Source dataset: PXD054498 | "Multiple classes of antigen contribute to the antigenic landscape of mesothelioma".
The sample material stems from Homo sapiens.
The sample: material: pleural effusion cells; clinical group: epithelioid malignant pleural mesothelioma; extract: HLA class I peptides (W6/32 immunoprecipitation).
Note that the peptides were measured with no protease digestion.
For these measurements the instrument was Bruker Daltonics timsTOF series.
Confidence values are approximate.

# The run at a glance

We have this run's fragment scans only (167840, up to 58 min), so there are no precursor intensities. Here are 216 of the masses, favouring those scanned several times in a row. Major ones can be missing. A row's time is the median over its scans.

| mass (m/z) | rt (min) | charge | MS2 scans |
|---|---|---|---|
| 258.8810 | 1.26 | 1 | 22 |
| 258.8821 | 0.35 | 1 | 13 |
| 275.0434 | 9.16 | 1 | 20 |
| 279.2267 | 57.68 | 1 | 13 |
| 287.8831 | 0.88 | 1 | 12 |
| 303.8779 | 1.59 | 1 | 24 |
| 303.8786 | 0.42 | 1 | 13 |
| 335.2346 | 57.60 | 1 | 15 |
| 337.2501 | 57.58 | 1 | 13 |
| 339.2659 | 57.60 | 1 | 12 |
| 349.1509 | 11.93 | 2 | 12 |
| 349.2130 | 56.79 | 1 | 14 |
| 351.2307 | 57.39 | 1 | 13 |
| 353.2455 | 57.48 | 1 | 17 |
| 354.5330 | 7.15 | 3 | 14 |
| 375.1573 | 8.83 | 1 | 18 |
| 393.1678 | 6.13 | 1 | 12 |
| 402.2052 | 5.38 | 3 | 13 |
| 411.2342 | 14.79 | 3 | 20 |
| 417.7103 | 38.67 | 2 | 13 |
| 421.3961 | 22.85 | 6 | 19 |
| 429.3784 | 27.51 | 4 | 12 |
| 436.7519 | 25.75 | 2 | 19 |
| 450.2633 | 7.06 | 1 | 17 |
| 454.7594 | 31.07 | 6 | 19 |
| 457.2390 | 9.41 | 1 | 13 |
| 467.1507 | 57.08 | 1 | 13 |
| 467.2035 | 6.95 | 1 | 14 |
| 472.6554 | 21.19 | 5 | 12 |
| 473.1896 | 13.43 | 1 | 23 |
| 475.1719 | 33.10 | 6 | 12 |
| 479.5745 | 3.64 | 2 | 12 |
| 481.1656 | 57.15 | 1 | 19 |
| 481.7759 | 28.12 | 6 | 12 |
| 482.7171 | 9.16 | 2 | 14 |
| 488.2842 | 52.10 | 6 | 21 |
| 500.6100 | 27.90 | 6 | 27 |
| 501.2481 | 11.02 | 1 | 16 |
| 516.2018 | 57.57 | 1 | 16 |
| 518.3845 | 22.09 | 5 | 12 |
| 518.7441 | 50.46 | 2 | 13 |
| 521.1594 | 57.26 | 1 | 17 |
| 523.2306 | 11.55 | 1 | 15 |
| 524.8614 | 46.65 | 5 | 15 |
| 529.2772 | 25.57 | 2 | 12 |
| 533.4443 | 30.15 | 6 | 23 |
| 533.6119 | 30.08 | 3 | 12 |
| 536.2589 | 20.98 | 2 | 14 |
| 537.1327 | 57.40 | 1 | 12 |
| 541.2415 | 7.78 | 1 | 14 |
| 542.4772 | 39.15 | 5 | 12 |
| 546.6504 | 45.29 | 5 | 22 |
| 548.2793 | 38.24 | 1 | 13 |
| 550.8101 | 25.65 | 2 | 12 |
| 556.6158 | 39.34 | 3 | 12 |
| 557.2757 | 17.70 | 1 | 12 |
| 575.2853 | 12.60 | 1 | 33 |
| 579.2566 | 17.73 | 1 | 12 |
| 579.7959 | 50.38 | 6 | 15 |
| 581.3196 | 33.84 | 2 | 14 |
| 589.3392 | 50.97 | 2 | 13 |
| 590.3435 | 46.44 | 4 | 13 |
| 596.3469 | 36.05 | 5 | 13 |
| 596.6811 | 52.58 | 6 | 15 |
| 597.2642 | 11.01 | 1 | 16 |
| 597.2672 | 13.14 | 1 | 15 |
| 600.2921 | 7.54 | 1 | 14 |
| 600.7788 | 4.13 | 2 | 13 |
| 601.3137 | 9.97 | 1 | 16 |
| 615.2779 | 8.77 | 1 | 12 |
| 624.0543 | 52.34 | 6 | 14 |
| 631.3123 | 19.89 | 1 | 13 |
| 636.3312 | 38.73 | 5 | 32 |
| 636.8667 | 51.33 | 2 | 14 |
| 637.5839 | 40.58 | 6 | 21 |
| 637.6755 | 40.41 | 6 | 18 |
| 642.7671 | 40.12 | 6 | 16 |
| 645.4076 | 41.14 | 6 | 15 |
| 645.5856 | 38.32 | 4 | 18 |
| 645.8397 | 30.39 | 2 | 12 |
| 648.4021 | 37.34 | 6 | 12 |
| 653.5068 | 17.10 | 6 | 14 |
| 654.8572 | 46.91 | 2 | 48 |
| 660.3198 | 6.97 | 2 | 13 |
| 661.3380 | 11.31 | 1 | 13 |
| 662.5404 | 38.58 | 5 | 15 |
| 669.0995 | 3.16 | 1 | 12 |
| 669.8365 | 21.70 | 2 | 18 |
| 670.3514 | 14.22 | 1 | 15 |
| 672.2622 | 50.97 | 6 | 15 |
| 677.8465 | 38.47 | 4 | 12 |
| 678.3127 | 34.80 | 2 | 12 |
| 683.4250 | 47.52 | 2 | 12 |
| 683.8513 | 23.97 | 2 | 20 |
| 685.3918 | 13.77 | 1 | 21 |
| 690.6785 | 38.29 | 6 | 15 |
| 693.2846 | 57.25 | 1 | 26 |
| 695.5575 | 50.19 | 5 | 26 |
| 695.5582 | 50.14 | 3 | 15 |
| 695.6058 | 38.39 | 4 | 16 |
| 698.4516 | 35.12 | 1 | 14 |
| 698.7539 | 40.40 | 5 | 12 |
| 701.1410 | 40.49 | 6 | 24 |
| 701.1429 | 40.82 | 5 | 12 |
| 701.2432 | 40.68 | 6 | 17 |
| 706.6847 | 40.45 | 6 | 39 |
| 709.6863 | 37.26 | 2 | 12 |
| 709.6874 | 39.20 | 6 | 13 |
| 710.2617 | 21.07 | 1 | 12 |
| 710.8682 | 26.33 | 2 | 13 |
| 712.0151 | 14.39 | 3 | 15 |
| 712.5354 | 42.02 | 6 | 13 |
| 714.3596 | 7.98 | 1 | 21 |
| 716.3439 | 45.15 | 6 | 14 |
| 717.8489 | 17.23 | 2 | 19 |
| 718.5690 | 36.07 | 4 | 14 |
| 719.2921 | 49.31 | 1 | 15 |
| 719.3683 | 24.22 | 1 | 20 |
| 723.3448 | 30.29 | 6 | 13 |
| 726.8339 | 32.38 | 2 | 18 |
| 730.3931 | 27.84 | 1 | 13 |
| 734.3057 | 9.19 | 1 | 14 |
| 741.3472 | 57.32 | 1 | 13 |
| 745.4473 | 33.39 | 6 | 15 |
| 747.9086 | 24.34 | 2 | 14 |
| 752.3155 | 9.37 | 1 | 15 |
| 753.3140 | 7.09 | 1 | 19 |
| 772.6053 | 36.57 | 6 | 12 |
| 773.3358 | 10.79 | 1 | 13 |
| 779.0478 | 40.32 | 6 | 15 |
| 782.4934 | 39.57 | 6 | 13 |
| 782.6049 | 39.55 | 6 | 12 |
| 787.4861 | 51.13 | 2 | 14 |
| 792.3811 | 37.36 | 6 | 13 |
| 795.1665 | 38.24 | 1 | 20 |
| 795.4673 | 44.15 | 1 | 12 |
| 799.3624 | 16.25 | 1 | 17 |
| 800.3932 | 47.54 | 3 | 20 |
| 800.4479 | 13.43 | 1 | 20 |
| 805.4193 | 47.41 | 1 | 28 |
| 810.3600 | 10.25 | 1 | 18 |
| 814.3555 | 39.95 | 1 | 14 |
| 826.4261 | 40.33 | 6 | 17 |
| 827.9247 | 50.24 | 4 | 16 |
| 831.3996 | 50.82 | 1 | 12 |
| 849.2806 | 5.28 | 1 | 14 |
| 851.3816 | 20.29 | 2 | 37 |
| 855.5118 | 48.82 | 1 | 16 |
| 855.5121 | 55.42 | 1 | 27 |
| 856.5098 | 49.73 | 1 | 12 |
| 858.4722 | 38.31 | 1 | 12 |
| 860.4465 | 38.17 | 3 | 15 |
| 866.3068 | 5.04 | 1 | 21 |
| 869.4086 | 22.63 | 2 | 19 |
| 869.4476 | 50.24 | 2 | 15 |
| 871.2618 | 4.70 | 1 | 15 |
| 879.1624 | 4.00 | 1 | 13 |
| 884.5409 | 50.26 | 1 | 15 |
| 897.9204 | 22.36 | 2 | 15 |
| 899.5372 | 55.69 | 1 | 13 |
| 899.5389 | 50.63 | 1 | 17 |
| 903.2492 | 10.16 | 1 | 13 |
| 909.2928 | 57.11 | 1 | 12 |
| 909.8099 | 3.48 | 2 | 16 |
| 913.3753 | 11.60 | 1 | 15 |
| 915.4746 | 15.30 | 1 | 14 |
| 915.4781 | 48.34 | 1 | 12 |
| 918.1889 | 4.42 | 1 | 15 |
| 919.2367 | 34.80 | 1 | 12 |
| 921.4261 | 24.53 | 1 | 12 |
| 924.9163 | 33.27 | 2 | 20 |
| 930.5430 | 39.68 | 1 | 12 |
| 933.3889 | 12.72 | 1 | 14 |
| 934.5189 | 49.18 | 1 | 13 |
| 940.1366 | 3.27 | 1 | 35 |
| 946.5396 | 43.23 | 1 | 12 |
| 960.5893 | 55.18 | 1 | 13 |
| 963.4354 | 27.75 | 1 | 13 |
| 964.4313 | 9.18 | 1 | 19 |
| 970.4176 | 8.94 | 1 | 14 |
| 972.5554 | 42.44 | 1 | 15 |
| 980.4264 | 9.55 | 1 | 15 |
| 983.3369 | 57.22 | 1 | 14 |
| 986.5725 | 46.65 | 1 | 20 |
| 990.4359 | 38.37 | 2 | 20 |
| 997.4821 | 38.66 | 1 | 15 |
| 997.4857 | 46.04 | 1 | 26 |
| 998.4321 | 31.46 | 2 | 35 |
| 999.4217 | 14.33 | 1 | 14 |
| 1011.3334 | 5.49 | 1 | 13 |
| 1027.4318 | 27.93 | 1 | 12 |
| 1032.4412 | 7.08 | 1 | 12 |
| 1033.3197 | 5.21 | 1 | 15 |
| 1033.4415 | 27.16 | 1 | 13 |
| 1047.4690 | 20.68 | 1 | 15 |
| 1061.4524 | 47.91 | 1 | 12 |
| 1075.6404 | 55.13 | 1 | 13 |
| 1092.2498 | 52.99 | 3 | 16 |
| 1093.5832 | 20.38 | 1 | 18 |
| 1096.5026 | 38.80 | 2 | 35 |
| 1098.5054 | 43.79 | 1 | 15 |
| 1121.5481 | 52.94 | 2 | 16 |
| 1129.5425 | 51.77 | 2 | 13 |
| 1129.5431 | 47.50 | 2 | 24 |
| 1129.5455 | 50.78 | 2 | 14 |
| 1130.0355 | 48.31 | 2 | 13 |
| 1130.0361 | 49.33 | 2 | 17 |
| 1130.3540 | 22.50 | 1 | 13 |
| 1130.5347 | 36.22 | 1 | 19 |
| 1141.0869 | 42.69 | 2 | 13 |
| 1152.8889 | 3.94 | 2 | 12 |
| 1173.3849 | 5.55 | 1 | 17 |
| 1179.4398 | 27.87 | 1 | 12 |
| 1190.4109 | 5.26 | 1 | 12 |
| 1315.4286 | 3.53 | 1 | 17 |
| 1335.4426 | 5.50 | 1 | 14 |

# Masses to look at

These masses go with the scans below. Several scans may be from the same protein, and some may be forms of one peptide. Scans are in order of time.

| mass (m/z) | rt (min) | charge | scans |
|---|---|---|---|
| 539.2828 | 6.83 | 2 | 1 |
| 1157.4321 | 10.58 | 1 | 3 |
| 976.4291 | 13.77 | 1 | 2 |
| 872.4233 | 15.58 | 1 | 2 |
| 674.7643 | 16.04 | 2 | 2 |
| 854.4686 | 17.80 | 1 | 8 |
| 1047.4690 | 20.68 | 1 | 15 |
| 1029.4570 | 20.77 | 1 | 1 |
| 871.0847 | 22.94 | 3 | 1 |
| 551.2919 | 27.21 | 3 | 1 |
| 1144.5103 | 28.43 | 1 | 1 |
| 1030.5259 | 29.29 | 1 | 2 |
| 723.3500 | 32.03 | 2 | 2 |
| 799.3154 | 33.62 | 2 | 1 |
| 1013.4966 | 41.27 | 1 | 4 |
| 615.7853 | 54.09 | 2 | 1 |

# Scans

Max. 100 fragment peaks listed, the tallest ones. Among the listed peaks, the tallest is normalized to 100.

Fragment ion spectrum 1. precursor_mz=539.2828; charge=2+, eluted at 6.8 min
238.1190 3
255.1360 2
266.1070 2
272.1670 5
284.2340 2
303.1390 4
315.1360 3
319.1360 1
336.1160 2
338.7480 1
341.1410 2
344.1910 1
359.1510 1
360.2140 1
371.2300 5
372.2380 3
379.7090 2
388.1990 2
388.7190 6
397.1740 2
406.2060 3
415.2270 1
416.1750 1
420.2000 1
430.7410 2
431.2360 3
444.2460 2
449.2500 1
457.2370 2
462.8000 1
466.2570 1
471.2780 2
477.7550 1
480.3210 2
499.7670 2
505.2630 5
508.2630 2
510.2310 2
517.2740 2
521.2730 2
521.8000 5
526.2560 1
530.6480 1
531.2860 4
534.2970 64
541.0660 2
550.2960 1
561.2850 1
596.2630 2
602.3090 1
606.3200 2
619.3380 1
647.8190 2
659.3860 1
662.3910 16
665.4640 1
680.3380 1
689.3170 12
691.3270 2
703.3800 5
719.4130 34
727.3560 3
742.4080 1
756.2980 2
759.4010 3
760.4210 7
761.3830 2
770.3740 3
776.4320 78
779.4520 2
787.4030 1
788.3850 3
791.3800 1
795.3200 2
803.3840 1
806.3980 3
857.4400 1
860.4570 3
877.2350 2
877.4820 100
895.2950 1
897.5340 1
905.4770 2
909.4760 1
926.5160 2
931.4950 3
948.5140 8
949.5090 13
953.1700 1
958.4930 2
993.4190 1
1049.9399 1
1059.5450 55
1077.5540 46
Putative peptide: EATGGKYVPR
Probability: 0.99
Protein: Tubulin beta chain (TUBB, P07437) (or a close relative)
Marked peaks: y2 (272.1670); y3 (371.2300); y4 (534.2970); y5 (662.3910); y6 (719.4130); y6^2+ (360.2140); y7 (776.4320); y7^2+ (388.7190); y8 (877.4820); y9 (948.5140); b4 (359.1510); b5 (416.1750); b8 (806.3980); y4-NH3 (517.2740); y7-NH3 (759.4010); y8-NH3 (860.4570); y9-NH3 (931.4950); b4-H2O (341.1410); b6-H2O (526.2560); b7-H2O (689.3170); b8-H2O (788.3850); p (1077.5540); int TGGK (344.1910); int GGKY (406.2060); y3 M+1 (372.2380)

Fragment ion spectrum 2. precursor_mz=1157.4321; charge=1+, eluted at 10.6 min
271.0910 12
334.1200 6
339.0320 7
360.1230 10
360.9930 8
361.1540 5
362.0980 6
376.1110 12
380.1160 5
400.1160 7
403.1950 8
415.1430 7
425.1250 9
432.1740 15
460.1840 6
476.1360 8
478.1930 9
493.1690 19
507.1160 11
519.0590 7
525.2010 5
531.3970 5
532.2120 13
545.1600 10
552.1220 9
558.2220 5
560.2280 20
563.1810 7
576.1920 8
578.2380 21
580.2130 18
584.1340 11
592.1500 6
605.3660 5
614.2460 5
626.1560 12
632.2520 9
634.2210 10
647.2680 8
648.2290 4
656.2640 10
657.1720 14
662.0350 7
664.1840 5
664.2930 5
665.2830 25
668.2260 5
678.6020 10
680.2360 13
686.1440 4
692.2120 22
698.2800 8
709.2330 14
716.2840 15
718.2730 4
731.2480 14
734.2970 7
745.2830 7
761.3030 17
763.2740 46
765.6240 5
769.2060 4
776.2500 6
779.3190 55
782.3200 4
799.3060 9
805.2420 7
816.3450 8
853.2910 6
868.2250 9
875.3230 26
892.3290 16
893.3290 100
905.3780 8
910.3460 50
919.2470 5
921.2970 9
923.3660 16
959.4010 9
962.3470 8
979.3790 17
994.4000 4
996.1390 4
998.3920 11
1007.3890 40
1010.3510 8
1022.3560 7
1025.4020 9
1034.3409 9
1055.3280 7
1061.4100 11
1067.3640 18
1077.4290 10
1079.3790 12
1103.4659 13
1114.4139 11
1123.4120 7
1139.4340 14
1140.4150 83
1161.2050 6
Putative peptide: FTEAESNMND
Probability: 0.95
Protein: Tubulin beta chain (TUBB, P07437) (or a close relative)
Marked peaks: y4 (493.1690); y5 (580.2130); y6 (709.2330); y9 (1010.3510); b5 (578.2380); b6 (665.2830); b7 (779.3190); b8 (910.3460); y5-NH3 (563.1810); y6-NH3 (692.2120); y7-NH3 (763.2740); b5-H2O (560.2280); b6-H2O (647.2680); b7-H2O (761.3030); b8-H2O (892.3290); b8-NH3 (893.3290); b9-NH3 (1007.3890); p-H2O (1139.4340); p-NH3 (1140.4150)

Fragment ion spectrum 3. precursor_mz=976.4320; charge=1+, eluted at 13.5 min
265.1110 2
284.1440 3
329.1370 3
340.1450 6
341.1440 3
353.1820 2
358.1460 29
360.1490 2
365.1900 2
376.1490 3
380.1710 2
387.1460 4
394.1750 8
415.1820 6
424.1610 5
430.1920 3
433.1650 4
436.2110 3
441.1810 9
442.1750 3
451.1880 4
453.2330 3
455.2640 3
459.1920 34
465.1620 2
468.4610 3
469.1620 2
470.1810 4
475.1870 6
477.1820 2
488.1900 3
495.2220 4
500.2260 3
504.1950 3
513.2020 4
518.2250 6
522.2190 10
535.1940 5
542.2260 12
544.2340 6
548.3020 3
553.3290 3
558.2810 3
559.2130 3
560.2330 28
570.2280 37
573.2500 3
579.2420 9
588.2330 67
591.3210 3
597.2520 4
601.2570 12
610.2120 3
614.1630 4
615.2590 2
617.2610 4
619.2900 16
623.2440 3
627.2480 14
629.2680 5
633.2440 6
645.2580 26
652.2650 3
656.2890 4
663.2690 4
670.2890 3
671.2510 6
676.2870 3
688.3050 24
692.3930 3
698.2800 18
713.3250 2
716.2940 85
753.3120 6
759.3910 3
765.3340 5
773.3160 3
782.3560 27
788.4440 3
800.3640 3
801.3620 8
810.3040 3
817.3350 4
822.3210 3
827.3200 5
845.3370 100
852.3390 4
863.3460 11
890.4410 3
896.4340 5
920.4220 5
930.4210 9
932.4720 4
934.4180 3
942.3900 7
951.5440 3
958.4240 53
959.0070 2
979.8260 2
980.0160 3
Putative peptide: GHYTEGAEL
Probability: 0.99
Protein: Tubulin beta chain (TUBB, P07437) (or a close relative)
Marked peaks: y5 (518.2250); y6 (619.2900); y7 (782.3560); b3 (358.1460); b4 (459.1920); b5 (588.2330); b6 (645.2580); b7 (716.2940); b8 (845.3370); y5-H2O (500.2260); y6-H2O (601.2570); b4-H2O (441.1810); b5-H2O (570.2280); b6-H2O (627.2480); b7-H2O (698.2800); b8-H2O (827.3200); a6 (617.2610); a7 (688.3050); a8 (817.3350); p-H2O (958.4240); int YT (265.1110); int EGAE (387.1460)

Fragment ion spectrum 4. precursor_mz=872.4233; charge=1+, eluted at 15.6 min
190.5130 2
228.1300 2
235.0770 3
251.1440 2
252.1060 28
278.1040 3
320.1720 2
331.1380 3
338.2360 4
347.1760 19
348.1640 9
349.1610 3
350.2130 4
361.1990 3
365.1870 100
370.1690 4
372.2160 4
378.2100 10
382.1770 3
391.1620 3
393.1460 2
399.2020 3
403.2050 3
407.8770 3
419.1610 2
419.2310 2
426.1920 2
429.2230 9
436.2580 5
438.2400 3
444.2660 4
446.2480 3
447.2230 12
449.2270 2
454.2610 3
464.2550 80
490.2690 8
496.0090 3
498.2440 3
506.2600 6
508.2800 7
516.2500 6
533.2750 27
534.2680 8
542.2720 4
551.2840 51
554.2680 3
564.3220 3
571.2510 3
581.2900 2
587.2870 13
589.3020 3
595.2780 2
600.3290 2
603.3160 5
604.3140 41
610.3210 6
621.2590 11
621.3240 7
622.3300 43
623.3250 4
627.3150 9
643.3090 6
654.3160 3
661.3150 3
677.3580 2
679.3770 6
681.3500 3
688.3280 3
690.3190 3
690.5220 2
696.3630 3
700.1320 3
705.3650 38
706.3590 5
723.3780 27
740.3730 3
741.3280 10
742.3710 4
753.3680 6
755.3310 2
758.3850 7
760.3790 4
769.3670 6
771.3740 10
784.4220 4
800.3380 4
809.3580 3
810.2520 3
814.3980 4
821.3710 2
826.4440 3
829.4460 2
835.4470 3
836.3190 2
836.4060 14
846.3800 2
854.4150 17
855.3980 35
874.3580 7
Putative peptide: NHLVSATM
Probability: 0.99
Protein: Tubulin beta chain (TUBB, P07437) (or a close relative)
Marked peaks: y6 (621.3240); y7 (758.3850); b2 (252.1060); b3 (365.1870); b4 (464.2550); b5 (551.2840); b6 (622.3300); b7 (723.3780); y4-H2O (391.1620); y6-H2O (603.3160); y7-H2O (740.3730); b4-H2O (446.2480); b4-NH3 (447.2230); b5-H2O (533.2750); b5-NH3 (534.2680); b6-H2O (604.3140); b7-H2O (705.3650); b7-NH3 (706.3590); a4 (436.2580); p-H2O (854.4150); p-NH3 (855.3980); int HL (251.1440); int HLV (350.2130); b6 M+1 (623.3250)

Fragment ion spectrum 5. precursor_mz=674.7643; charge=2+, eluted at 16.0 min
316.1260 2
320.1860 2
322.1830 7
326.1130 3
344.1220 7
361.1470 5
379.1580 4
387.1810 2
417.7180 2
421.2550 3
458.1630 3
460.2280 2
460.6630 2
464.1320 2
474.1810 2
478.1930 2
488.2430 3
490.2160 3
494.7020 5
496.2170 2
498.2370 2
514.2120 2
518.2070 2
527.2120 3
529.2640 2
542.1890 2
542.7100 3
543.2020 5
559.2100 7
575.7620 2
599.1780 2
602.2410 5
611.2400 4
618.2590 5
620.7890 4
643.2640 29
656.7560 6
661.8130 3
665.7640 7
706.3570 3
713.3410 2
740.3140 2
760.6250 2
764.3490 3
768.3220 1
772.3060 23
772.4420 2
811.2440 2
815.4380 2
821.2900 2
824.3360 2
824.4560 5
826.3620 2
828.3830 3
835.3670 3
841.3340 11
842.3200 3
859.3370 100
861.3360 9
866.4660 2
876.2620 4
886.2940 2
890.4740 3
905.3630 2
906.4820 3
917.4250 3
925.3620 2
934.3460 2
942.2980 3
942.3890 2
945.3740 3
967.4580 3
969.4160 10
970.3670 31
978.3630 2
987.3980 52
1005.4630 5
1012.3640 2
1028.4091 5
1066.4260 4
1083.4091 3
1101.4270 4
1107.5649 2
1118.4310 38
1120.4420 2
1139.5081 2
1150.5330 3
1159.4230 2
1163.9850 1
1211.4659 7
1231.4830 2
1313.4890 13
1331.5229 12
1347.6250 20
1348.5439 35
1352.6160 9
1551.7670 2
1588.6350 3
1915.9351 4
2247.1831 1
Putative peptide: no confident match

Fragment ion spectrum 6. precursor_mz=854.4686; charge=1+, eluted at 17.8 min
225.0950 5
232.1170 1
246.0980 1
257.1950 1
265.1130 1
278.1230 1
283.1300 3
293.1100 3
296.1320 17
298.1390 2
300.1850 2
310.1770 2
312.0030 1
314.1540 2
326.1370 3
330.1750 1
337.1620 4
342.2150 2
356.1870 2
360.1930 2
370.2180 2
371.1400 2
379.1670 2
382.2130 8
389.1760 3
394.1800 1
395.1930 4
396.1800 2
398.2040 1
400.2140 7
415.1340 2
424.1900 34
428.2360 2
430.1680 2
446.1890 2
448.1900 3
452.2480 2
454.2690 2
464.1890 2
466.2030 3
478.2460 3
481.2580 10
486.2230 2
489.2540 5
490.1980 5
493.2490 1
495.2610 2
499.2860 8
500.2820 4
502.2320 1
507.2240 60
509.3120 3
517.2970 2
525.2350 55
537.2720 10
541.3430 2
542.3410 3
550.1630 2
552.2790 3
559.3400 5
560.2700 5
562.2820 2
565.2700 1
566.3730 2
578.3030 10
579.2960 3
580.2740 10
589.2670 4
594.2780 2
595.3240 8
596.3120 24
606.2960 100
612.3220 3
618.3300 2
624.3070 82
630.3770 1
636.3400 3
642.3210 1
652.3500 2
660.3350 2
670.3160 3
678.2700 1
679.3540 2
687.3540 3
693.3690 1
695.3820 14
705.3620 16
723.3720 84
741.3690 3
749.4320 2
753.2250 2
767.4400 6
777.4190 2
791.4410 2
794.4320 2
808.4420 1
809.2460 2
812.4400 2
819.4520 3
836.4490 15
Putative peptide: SHAQTVVL
Probability: 0.99
Protein: Small ribosomal subunit protein eS27 (RPS27, P42677) (or a close relative)
Marked peaks: y5 (559.3400); y6 (630.3770); y7 (767.4400); b2 (225.0950); b3 (296.1320); b4 (424.1900); b5 (525.2350); b6 (624.3070); b7 (723.3720); y7-H2O (749.4320); b5-H2O (507.2240); b6-H2O (606.2960); b7-H2O (705.3620); a6 (596.3120); a7 (695.3820); p-H2O (836.4490); int TVV (300.1850); int HAQ (337.1620); int AQTV (400.2140)

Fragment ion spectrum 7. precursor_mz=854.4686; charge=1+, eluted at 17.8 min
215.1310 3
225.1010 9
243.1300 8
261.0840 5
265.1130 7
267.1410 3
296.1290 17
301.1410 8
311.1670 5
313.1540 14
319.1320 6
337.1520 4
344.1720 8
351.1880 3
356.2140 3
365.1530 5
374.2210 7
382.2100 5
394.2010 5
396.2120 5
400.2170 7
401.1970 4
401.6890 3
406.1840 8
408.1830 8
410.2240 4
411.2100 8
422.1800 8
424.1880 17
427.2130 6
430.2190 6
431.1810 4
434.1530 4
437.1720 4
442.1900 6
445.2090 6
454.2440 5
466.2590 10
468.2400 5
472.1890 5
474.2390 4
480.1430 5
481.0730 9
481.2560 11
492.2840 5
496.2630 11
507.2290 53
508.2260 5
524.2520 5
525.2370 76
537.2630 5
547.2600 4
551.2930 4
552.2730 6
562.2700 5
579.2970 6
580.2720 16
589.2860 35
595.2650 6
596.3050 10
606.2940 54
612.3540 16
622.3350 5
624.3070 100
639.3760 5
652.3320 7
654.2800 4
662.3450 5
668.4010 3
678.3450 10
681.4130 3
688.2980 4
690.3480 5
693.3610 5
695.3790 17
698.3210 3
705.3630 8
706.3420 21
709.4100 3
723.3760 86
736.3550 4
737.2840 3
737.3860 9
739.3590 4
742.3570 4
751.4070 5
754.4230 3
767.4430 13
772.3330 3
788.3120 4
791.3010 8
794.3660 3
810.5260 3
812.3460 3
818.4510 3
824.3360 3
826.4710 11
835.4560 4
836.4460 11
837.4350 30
Same precursor as scan 6 and at about the same time. The peaks in common include that scan's b2, b3, b4, b5, b6, b7 and y7.
Putative peptide: SHAQTVVL
Probability: 0.99
Protein: Small ribosomal subunit protein eS27 (RPS27, P42677) (or a close relative)
Marked peaks: y7 (767.4430); b2 (225.1010); b3 (296.1290); b4 (424.1880); b5 (525.2370); b6 (624.3070); b7 (723.3760); y6-H2O (612.3540); b4-H2O (406.1840); b5-H2O (507.2290); b5-NH3 (508.2260); b6-H2O (606.2940); b7-H2O (705.3630); b7-NH3 (706.3420); a6 (596.3050); a7 (695.3790); p-H2O (836.4460); p-NH3 (837.4350); int AQTV (400.2170)

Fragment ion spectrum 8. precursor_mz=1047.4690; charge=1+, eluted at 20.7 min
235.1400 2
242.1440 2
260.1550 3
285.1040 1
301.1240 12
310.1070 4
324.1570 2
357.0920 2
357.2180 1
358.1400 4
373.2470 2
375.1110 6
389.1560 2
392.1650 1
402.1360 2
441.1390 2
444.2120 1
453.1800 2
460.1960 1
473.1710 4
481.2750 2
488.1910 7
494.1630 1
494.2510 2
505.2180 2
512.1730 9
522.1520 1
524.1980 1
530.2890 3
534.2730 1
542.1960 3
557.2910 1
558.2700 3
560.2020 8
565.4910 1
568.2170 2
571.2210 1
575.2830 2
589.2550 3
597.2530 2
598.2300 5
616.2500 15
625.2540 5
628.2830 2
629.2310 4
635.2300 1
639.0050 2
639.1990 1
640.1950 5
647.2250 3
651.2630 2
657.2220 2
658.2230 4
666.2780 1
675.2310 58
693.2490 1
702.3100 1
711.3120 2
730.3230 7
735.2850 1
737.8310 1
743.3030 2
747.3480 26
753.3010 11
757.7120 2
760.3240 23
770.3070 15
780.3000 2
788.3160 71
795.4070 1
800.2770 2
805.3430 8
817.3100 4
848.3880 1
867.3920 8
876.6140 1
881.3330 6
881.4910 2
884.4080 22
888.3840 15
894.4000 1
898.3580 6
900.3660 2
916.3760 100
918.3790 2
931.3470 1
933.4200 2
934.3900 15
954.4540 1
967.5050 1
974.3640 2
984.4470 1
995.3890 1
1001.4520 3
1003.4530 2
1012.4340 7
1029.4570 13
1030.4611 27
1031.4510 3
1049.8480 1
Putative peptide: YHGDSDLQL
Probability: 0.99
Protein: Tubulin beta chain (TUBB, P07437) (or a close relative)
Marked peaks: y2 (260.1550); y3 (373.2470); y5 (575.2830); y7 (747.3480); y8 (884.4080); b2 (301.1240); b3 (358.1400); b4 (473.1710); b5 (560.2020); b6 (675.2310); b7 (788.3160); b8 (916.3760); y2-H2O (242.1440); y5-H2O (557.2910); y5-NH3 (558.2700); y7-NH3 (730.3230); y8-NH3 (867.3920); b5-H2O (542.1960); b6-H2O (657.2220); b7-H2O (770.3070); b8-H2O (898.3580); a6 (647.2250); a7 (760.3240); a8 (888.3840); p-H2O (1029.4570); p-NH3 (1030.4611); int HGD (310.1070); int GDSD (375.1110); p-NH3 M+1 (1031.4510)

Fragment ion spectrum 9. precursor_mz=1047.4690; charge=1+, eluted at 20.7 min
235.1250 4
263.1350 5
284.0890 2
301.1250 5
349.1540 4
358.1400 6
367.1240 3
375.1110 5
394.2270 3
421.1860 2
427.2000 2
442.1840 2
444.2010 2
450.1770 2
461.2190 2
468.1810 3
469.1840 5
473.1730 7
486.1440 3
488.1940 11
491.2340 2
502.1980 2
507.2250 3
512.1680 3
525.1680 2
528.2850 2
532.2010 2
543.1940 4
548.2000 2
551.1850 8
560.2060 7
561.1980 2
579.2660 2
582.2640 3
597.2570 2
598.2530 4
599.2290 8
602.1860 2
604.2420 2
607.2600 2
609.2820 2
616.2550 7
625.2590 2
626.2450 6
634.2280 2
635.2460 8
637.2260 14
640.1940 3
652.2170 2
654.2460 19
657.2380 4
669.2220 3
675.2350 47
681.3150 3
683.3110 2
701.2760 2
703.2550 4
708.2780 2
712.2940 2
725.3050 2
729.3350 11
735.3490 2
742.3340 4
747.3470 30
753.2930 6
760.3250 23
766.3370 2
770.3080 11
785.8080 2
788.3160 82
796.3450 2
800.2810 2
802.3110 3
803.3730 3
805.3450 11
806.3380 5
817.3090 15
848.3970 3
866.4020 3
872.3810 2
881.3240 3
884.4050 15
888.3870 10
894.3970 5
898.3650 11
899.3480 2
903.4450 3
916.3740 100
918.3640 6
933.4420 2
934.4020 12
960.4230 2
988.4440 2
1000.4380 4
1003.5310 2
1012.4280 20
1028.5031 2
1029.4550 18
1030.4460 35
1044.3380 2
Same precursor as scan 8 and at about the same time. Shared peaks include that scan's b2, b4, b5, b6, b7, b8, y7 and y8.
Putative peptide: YHGDSDLQL
Probability: 0.99
Protein: Tubulin beta chain (TUBB, P07437) (or a close relative)
Marked peaks: y7 (747.3470); y8 (884.4050); b2 (301.1250); b4 (473.1730); b5 (560.2060); b6 (675.2350); b7 (788.3160); b8 (916.3740); y7-H2O (729.3350); y8-H2O (866.4020); b7-H2O (770.3080); b8-H2O (898.3650); b8-NH3 (899.3480); a7 (760.3250); a8 (888.3870); p-H2O (1029.4550); p-NH3 (1030.4460); int GDSD (375.1110); int SDLQ (444.2010)

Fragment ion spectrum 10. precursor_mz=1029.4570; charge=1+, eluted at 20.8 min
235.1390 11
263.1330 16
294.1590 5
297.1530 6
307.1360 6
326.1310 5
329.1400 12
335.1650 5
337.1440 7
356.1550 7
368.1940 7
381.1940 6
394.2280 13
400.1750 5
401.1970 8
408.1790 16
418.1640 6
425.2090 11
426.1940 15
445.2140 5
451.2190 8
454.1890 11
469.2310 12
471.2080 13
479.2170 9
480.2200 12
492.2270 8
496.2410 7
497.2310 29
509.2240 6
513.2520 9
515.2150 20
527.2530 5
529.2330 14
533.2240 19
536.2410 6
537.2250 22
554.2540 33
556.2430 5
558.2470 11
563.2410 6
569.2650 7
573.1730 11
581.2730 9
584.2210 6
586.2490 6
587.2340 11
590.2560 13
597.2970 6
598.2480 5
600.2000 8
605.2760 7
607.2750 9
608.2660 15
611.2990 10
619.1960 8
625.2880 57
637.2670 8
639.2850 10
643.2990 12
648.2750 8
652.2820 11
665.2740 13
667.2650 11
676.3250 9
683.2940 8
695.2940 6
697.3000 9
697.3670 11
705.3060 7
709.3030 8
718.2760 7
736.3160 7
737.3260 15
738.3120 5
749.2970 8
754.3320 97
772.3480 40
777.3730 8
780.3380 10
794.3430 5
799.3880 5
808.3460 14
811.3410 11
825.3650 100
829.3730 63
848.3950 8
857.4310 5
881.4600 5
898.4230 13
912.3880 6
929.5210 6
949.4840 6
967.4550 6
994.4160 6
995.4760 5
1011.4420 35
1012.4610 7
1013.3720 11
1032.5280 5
Putative peptide: AEGPAAQEAW
Probability: 0.99
Protein: Sesquipedalian-2 (PHETA2, Q6ICB4)
Marked peaks: y4 (533.2240); y7 (772.3480); y8 (829.3730); b5 (426.1940); b6 (497.2310); b7 (625.2880); b8 (754.3320); b9 (825.3650); y4-H2O (515.2150); y5-H2O (586.2490); y5-NH3 (587.2340); b5-H2O (408.1790); b6-H2O (479.2170); b7-H2O (607.2750); b7-NH3 (608.2660); b8-H2O (736.3160); b9-NH3 (808.3460); a6 (469.2310); a7 (597.2970); p-H2O (1011.4420); int GPAA (297.1530); int AQE (329.1400); int PAAQ (368.1940); int AAQE (400.1750); p-H2O M+1 (1012.4610)

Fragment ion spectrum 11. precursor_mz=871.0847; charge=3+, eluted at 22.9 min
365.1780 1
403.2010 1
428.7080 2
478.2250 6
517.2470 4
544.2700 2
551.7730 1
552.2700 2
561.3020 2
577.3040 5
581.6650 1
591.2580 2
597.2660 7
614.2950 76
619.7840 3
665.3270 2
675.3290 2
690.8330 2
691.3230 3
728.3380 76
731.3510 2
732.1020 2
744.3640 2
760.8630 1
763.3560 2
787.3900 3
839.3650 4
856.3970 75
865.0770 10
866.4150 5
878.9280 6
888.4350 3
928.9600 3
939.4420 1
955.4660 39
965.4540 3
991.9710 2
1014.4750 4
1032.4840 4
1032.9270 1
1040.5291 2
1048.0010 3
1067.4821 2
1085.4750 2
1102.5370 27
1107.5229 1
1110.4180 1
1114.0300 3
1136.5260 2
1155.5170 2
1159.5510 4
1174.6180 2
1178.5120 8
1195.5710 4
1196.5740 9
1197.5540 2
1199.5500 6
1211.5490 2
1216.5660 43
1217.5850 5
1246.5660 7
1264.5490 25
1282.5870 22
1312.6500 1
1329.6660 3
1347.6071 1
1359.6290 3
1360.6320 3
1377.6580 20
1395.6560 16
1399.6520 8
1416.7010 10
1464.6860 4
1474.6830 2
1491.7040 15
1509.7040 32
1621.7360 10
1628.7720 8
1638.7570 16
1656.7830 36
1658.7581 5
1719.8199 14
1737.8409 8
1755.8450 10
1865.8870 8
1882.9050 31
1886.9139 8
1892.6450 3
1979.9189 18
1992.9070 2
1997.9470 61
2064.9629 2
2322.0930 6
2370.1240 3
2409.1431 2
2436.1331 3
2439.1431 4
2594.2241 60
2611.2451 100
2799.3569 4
Putative peptide: QIKQDSSTGSYSINFVQNPNNNR
Probability: 0.99
Protein: Tetratricopeptide repeat protein 1 (TTC1, Q99614)
Marked peaks: y3 (403.2010); y4 (517.2470); y5 (614.2950); y6 (728.3380); y7 (856.3970); y7^2+ (428.7080); y8 (955.4660); y8^2+ (478.2250); y9 (1102.5370); y9^2+ (551.7730); y10 (1216.5660); y11 (1329.6660); y11^2+ (665.3270); y12 (1416.7010); y21 (2370.1240); b7 (787.3900); b8 (888.4350); b10 (1032.4840); b11 (1195.5710); b12 (1282.5870); b13 (1395.6560); b14 (1509.7040); b15 (1656.7830); b16 (1755.8450); b18 (1997.9470); b19^2+ (1048.0010); y5-NH3 (597.2660); y7-NH3 (839.3650); y10-NH3 (1199.5500); y11-NH3 (1312.6500); y12-NH3 (1399.6520); b10-H2O (1014.4750); b11-NH3 (1178.5120); b12-H2O (1264.5490); b13-H2O (1377.6580); b14-H2O (1491.7040); b15-H2O (1638.7570); b16-H2O (1737.8409); b17-H2O (1865.8870); b18-H2O (1979.9189); a15 (1628.7720); p-H2O^3+ (865.0770); p (2611.2451); y10 M+1 (1217.5850)

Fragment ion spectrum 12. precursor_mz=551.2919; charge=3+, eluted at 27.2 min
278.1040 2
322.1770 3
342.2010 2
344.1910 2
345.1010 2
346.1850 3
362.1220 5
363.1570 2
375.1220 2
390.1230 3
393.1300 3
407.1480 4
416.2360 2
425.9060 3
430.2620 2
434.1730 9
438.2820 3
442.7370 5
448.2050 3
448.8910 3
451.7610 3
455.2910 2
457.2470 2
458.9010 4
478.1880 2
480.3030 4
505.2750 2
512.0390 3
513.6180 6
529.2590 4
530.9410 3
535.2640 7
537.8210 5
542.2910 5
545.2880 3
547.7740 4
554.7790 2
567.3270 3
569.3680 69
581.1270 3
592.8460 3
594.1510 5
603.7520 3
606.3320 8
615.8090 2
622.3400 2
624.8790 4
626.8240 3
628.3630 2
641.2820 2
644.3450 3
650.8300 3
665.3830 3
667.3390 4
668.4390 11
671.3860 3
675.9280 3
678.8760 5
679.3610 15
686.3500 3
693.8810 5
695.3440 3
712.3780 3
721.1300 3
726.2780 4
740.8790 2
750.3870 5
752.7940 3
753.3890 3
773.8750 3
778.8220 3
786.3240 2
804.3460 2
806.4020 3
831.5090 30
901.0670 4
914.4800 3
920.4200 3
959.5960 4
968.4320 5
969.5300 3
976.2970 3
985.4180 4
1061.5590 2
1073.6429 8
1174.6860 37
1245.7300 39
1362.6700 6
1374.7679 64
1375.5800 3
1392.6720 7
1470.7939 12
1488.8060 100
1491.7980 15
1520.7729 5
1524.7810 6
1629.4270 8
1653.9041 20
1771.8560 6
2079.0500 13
Putative peptide: YNEATGGKYVPRAIL
Probability: 0.99
Protein: Tubulin beta chain (TUBB, P07437)
Marked peaks: y5 (569.3680); y6 (668.4390); y7 (831.5090); y8 (959.5960); y8^2+ (480.3030); y10 (1073.6429); y11 (1174.6860); y12 (1245.7300); y13 (1374.7679); y14 (1488.8060); b3 (407.1480); b4 (478.1880); b14 (1520.7729); y4-NH3 (455.2910); y13-H2O^2+ (678.8760); y13-NH3^2+ (679.3610); y14-H2O (1470.7939); b3-NH3 (390.1230); b8-NH3 (804.3460); b13-H2O^2+ (695.3440); p-H2O^3+ (545.2880); int TGGK (344.1910); int PRAI (438.2820)

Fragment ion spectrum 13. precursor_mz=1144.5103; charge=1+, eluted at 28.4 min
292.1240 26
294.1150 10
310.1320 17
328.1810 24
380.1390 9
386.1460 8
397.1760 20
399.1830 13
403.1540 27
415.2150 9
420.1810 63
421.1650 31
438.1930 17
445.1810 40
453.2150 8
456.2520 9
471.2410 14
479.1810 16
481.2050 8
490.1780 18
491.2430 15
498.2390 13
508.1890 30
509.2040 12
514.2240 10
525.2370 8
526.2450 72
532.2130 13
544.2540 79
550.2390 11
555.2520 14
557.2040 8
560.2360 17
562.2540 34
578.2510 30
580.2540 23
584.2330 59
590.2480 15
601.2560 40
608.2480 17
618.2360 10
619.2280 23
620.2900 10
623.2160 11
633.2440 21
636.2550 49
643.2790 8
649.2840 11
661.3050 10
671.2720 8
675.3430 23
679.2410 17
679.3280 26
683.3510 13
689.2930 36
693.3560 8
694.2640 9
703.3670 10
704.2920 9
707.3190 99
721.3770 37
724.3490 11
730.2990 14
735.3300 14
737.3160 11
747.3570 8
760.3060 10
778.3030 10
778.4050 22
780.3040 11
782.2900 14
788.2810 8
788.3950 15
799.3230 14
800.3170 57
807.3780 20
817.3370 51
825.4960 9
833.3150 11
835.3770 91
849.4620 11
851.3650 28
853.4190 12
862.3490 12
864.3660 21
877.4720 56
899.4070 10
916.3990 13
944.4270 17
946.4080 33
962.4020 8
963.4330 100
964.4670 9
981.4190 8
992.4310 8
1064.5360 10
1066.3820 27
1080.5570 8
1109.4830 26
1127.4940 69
Putative peptide: DLVSEYQQY
Probability: 0.99
Protein: Tubulin beta chain (TUBB, P07437) (or a close relative)
Marked peaks: y2 (310.1320); y3 (438.1930); y4 (601.2560); y5 (730.2990); y6 (817.3370); y7 (916.3990); b3 (328.1810); b4 (415.2150); b5 (544.2540); b6 (707.3190); b7 (835.3770); b8 (963.4330); y2-H2O (292.1240); y3-H2O (420.1810); y4-NH3 (584.2330); y6-H2O (799.3230); b5-H2O (526.2450); b8-NH3 (946.4080); a6 (679.3280); a7 (807.3780); p-NH3 (1127.4940); int SEY (380.1390); int EYQ-H2O (403.1540); int EYQ (421.1650)

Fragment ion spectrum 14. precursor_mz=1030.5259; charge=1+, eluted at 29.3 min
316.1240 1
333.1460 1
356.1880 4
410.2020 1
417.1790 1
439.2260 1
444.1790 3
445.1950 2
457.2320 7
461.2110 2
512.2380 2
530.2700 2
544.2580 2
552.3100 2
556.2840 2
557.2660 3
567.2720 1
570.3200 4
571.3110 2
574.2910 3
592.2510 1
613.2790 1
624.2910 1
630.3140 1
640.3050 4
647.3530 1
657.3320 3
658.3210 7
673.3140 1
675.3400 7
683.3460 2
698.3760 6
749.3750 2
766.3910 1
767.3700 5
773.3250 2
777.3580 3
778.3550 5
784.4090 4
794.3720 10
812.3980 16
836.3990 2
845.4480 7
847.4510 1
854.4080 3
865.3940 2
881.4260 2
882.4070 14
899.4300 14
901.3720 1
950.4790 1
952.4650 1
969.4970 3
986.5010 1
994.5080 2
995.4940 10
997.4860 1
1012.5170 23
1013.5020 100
Putative peptide: QGFQLTHSL
Probability: 0.99
Protein: Tubulin beta chain (TUBB, P07437) (or a close relative)
Marked peaks: y3 (356.1880); y4 (457.2320); y5 (570.3200); y6 (698.3760); y7 (845.4480); b4 (461.2110); b5 (574.2910); b6 (675.3400); b7 (812.3980); b8 (899.4300); y4-H2O (439.2260); y5-H2O (552.3100); b4-NH3 (444.1790); b5-H2O (556.2840); b5-NH3 (557.2660); b6-H2O (657.3320); b6-NH3 (658.3210); b8-H2O (881.4260); b8-NH3 (882.4070); a6 (647.3530); a7 (784.4090); p-H2O (1012.5170); p-NH3 (1013.5020)

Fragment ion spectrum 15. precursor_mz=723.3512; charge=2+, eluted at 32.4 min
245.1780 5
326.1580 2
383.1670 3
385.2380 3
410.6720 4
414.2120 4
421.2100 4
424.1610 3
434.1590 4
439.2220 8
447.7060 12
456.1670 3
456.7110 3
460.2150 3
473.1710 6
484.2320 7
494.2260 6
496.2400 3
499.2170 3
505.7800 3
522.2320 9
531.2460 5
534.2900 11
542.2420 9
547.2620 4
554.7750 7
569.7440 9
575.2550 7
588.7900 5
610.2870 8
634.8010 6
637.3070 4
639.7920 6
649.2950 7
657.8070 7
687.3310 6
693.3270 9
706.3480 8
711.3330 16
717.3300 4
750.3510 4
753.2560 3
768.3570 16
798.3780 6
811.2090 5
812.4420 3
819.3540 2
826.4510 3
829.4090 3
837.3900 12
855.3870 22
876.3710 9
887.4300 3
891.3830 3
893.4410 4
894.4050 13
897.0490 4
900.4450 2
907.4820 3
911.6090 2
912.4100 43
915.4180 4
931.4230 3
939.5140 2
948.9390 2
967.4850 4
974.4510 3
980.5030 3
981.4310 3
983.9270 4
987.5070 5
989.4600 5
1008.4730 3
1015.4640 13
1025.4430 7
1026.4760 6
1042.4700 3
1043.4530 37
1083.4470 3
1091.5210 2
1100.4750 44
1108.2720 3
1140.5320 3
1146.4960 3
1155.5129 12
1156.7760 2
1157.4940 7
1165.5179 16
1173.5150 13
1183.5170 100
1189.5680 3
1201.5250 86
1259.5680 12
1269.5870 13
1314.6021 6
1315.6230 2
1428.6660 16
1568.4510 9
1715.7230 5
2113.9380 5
Putative peptide: THSLGGGTGSGMGTLL
Probability: 0.99
Protein: Tubulin beta chain (TUBB, P07437) (or a close relative)
Marked peaks: y2 (245.1780); y5 (534.2900); y10 (893.4410); b4 (439.2220); b5 (496.2400); b7 (610.2870); b8 (711.3330); b9 (768.3570); b10 (855.3870); b11 (912.4100); b11^2+ (456.7110); b12 (1043.4530); b12^2+ (522.2320); b13 (1100.4750); b14 (1201.5250); b15 (1314.6021); b15^2+ (657.8070); y4-H2O (385.2380); y12-H2O (989.4600); y14-H2O (1189.5680); b4-H2O (421.2100); b8-H2O (693.3270); b9-H2O (750.3510); b10-H2O (837.3900); b11-H2O (894.4050); b11-H2O^2+ (447.7060); b12-H2O (1025.4430); b14-H2O (1183.5170); a12 (1015.4640); a14 (1173.5150); b15 M+1 (1315.6230)

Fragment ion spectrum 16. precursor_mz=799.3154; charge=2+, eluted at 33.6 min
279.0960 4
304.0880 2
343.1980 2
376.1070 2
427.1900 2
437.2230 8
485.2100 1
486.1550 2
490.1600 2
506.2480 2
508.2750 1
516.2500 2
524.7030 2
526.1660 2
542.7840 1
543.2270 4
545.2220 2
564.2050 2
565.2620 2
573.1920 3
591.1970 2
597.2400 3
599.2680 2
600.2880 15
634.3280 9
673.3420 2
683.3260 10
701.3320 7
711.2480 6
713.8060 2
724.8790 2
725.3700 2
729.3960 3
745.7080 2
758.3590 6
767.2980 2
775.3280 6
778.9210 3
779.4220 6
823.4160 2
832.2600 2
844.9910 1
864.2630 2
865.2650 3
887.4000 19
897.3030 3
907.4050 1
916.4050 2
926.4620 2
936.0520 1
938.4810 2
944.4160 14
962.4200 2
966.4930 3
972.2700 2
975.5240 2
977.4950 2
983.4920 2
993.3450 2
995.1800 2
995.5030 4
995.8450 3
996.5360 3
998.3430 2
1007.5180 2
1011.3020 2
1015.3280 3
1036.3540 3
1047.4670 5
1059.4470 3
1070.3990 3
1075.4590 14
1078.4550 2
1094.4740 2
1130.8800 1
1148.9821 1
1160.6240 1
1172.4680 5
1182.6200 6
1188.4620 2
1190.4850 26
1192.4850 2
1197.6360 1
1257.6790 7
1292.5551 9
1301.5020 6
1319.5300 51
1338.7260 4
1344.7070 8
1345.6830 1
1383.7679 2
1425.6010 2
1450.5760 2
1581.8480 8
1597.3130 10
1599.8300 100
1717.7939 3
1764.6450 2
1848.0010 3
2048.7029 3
Putative peptide: LHWYTGEGMDEME
Probability: 0.99
Protein: Tubulin beta chain (TUBB, P07437) (or a close relative)
Marked peaks: y2 (279.0960); y6 (711.2480); y8 (897.3030); y9 (998.3430); b3 (437.2230); b4 (600.2880); b5 (701.3320); b6 (758.3590); b7 (887.4000); b8 (944.4160); b9 (1075.4590); b10 (1190.4850); b11 (1319.5300); b12 (1450.5760); b5-H2O (683.3260); b10-H2O (1172.4680); b11-H2O (1301.5020); a5 (673.3420); a9 (1047.4670)

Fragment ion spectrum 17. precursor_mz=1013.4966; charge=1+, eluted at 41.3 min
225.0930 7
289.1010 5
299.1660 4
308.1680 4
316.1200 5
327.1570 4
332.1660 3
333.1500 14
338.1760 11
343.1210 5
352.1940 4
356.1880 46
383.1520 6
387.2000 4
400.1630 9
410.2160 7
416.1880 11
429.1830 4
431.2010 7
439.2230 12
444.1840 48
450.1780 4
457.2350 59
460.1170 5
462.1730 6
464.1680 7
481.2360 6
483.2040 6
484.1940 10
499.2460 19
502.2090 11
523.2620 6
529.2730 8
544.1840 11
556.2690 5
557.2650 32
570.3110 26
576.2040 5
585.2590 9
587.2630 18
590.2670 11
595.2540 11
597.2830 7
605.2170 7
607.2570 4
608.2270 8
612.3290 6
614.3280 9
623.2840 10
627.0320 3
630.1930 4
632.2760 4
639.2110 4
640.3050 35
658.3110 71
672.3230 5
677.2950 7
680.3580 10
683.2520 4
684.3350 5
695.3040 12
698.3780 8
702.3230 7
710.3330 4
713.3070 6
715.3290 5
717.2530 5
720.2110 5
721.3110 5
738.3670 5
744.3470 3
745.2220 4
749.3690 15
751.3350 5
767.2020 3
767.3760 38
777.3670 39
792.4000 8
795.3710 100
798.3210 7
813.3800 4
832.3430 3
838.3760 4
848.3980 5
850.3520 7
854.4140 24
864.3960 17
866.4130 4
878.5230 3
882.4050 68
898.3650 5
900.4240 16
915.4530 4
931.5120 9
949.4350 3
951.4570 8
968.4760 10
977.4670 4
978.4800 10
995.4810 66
Compared with scan 14, this peptide measures about 17.03 Da lighter. The peaks in common include that scan's y3, y4, y5 and y6. Moved by the same mass: that scan's b4 to 444.1840, b5 to 557.2650, b6 to 658.3110, b7 to 795.3710, b8 to 882.4050.
Putative peptide: [-17.0265]-QGFQLTHSL
Probability: 0.99
Protein: Tubulin beta chain (TUBB, P07437) (or a close relative)
Marked peaks: y3 (356.1880); y4 (457.2350); y5 (570.3110); y6 (698.3780); b3 (316.1200); b4 (444.1840); b5 (557.2650); b6 (658.3110); b7 (795.3710); b8 (882.4050); y3-H2O (338.1760); y4-H2O (439.2230); y6-H2O (680.3580); b6-H2O (640.3050); b7-H2O (777.3670); b8-H2O (864.3960); a4 (416.1880); a5 (529.2730); a7 (767.3760); a8 (854.4140); p-H2O (995.4810); int HS (225.0930); int GFQ (333.1500); int LTH (352.1940)

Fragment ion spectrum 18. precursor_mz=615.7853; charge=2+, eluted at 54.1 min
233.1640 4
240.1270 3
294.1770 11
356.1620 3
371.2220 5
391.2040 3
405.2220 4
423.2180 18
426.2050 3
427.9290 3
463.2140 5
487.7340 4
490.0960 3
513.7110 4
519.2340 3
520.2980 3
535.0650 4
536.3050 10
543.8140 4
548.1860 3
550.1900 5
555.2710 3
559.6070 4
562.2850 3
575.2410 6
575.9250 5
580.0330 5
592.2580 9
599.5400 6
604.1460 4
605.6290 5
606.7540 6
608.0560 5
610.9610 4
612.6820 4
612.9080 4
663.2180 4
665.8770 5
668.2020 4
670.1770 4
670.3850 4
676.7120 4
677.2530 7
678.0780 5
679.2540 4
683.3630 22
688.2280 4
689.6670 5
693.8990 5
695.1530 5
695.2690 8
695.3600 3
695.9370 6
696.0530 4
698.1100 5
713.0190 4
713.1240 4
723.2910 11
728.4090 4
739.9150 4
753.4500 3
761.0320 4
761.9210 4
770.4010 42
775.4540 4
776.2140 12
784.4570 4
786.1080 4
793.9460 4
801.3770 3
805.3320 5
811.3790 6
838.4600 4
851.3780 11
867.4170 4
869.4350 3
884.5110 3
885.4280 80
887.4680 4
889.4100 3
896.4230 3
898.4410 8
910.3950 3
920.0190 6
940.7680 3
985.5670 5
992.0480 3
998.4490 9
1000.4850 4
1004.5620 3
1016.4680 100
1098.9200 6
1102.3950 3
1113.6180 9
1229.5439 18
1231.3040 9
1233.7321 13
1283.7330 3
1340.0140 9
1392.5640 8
Putative peptide: DVMDSFLEKF
Probability: 0.99
Protein: Tetratricopeptide repeat protein 4 (TTC4, O95801)
Marked peaks: y2 (294.1770); y3 (423.2180); y4 (536.3050); y5 (683.3630); y6 (770.4010); y7 (885.4280); y8 (1016.4680); b5 (548.1860); b6 (695.2690); y7-H2O (867.4170); y8-H2O (998.4490); b6-H2O (677.2530); int LEK (371.2220); int DSFL (463.2140)

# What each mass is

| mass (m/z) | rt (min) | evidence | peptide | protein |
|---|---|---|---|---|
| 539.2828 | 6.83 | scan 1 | EATGGKYVPR | TUBB (or a close relative) |
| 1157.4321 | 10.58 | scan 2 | FTEAESNMND | TUBB (or a close relative) |
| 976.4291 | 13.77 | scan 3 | GHYTEGAEL | TUBB (or a close relative) |
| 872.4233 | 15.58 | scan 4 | NHLVSATM | TUBB (or a close relative) |
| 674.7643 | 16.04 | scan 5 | unassigned | - |
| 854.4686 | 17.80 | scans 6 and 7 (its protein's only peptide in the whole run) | SHAQTVVL | RPS27 (or a close relative) (rests on one peptide) |
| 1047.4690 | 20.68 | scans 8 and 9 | YHGDSDLQL | TUBB (or a close relative) |
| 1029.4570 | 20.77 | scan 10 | AEGPAAQEAW | PHETA2 |
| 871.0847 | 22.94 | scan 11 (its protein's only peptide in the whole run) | QIKQDSSTGSYSINFVQNPNNNR | TTC1 (rests on one peptide) |
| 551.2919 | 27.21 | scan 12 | YNEATGGKYVPRAIL | TUBB |
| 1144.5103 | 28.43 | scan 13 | DLVSEYQQY | TUBB (or a close relative) |
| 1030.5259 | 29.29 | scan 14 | QGFQLTHSL | TUBB (or a close relative) |
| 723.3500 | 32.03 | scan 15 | THSLGGGTGSGMGTLL | TUBB (or a close relative) |
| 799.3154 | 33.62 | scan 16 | LHWYTGEGMDEME | TUBB (or a close relative) |
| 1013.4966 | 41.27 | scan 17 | [-17.0265]-QGFQLTHSL | TUBB (or a close relative) |
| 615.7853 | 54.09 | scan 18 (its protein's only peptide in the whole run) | DVMDSFLEKF | TTC4 (rests on one peptide) |

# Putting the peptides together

- Scans 1, 2, 3, 4, 8, 9, 12, 13, 14, 15, 16 and 17: 10 peptides of Tubulin beta chain (TUBB, P07437). These scans cover residues 36-44, 51-65, 104-112, 131-151, 226-233 and 395-425 of its 444 residues. 9 of the peptides could also come from a close relative.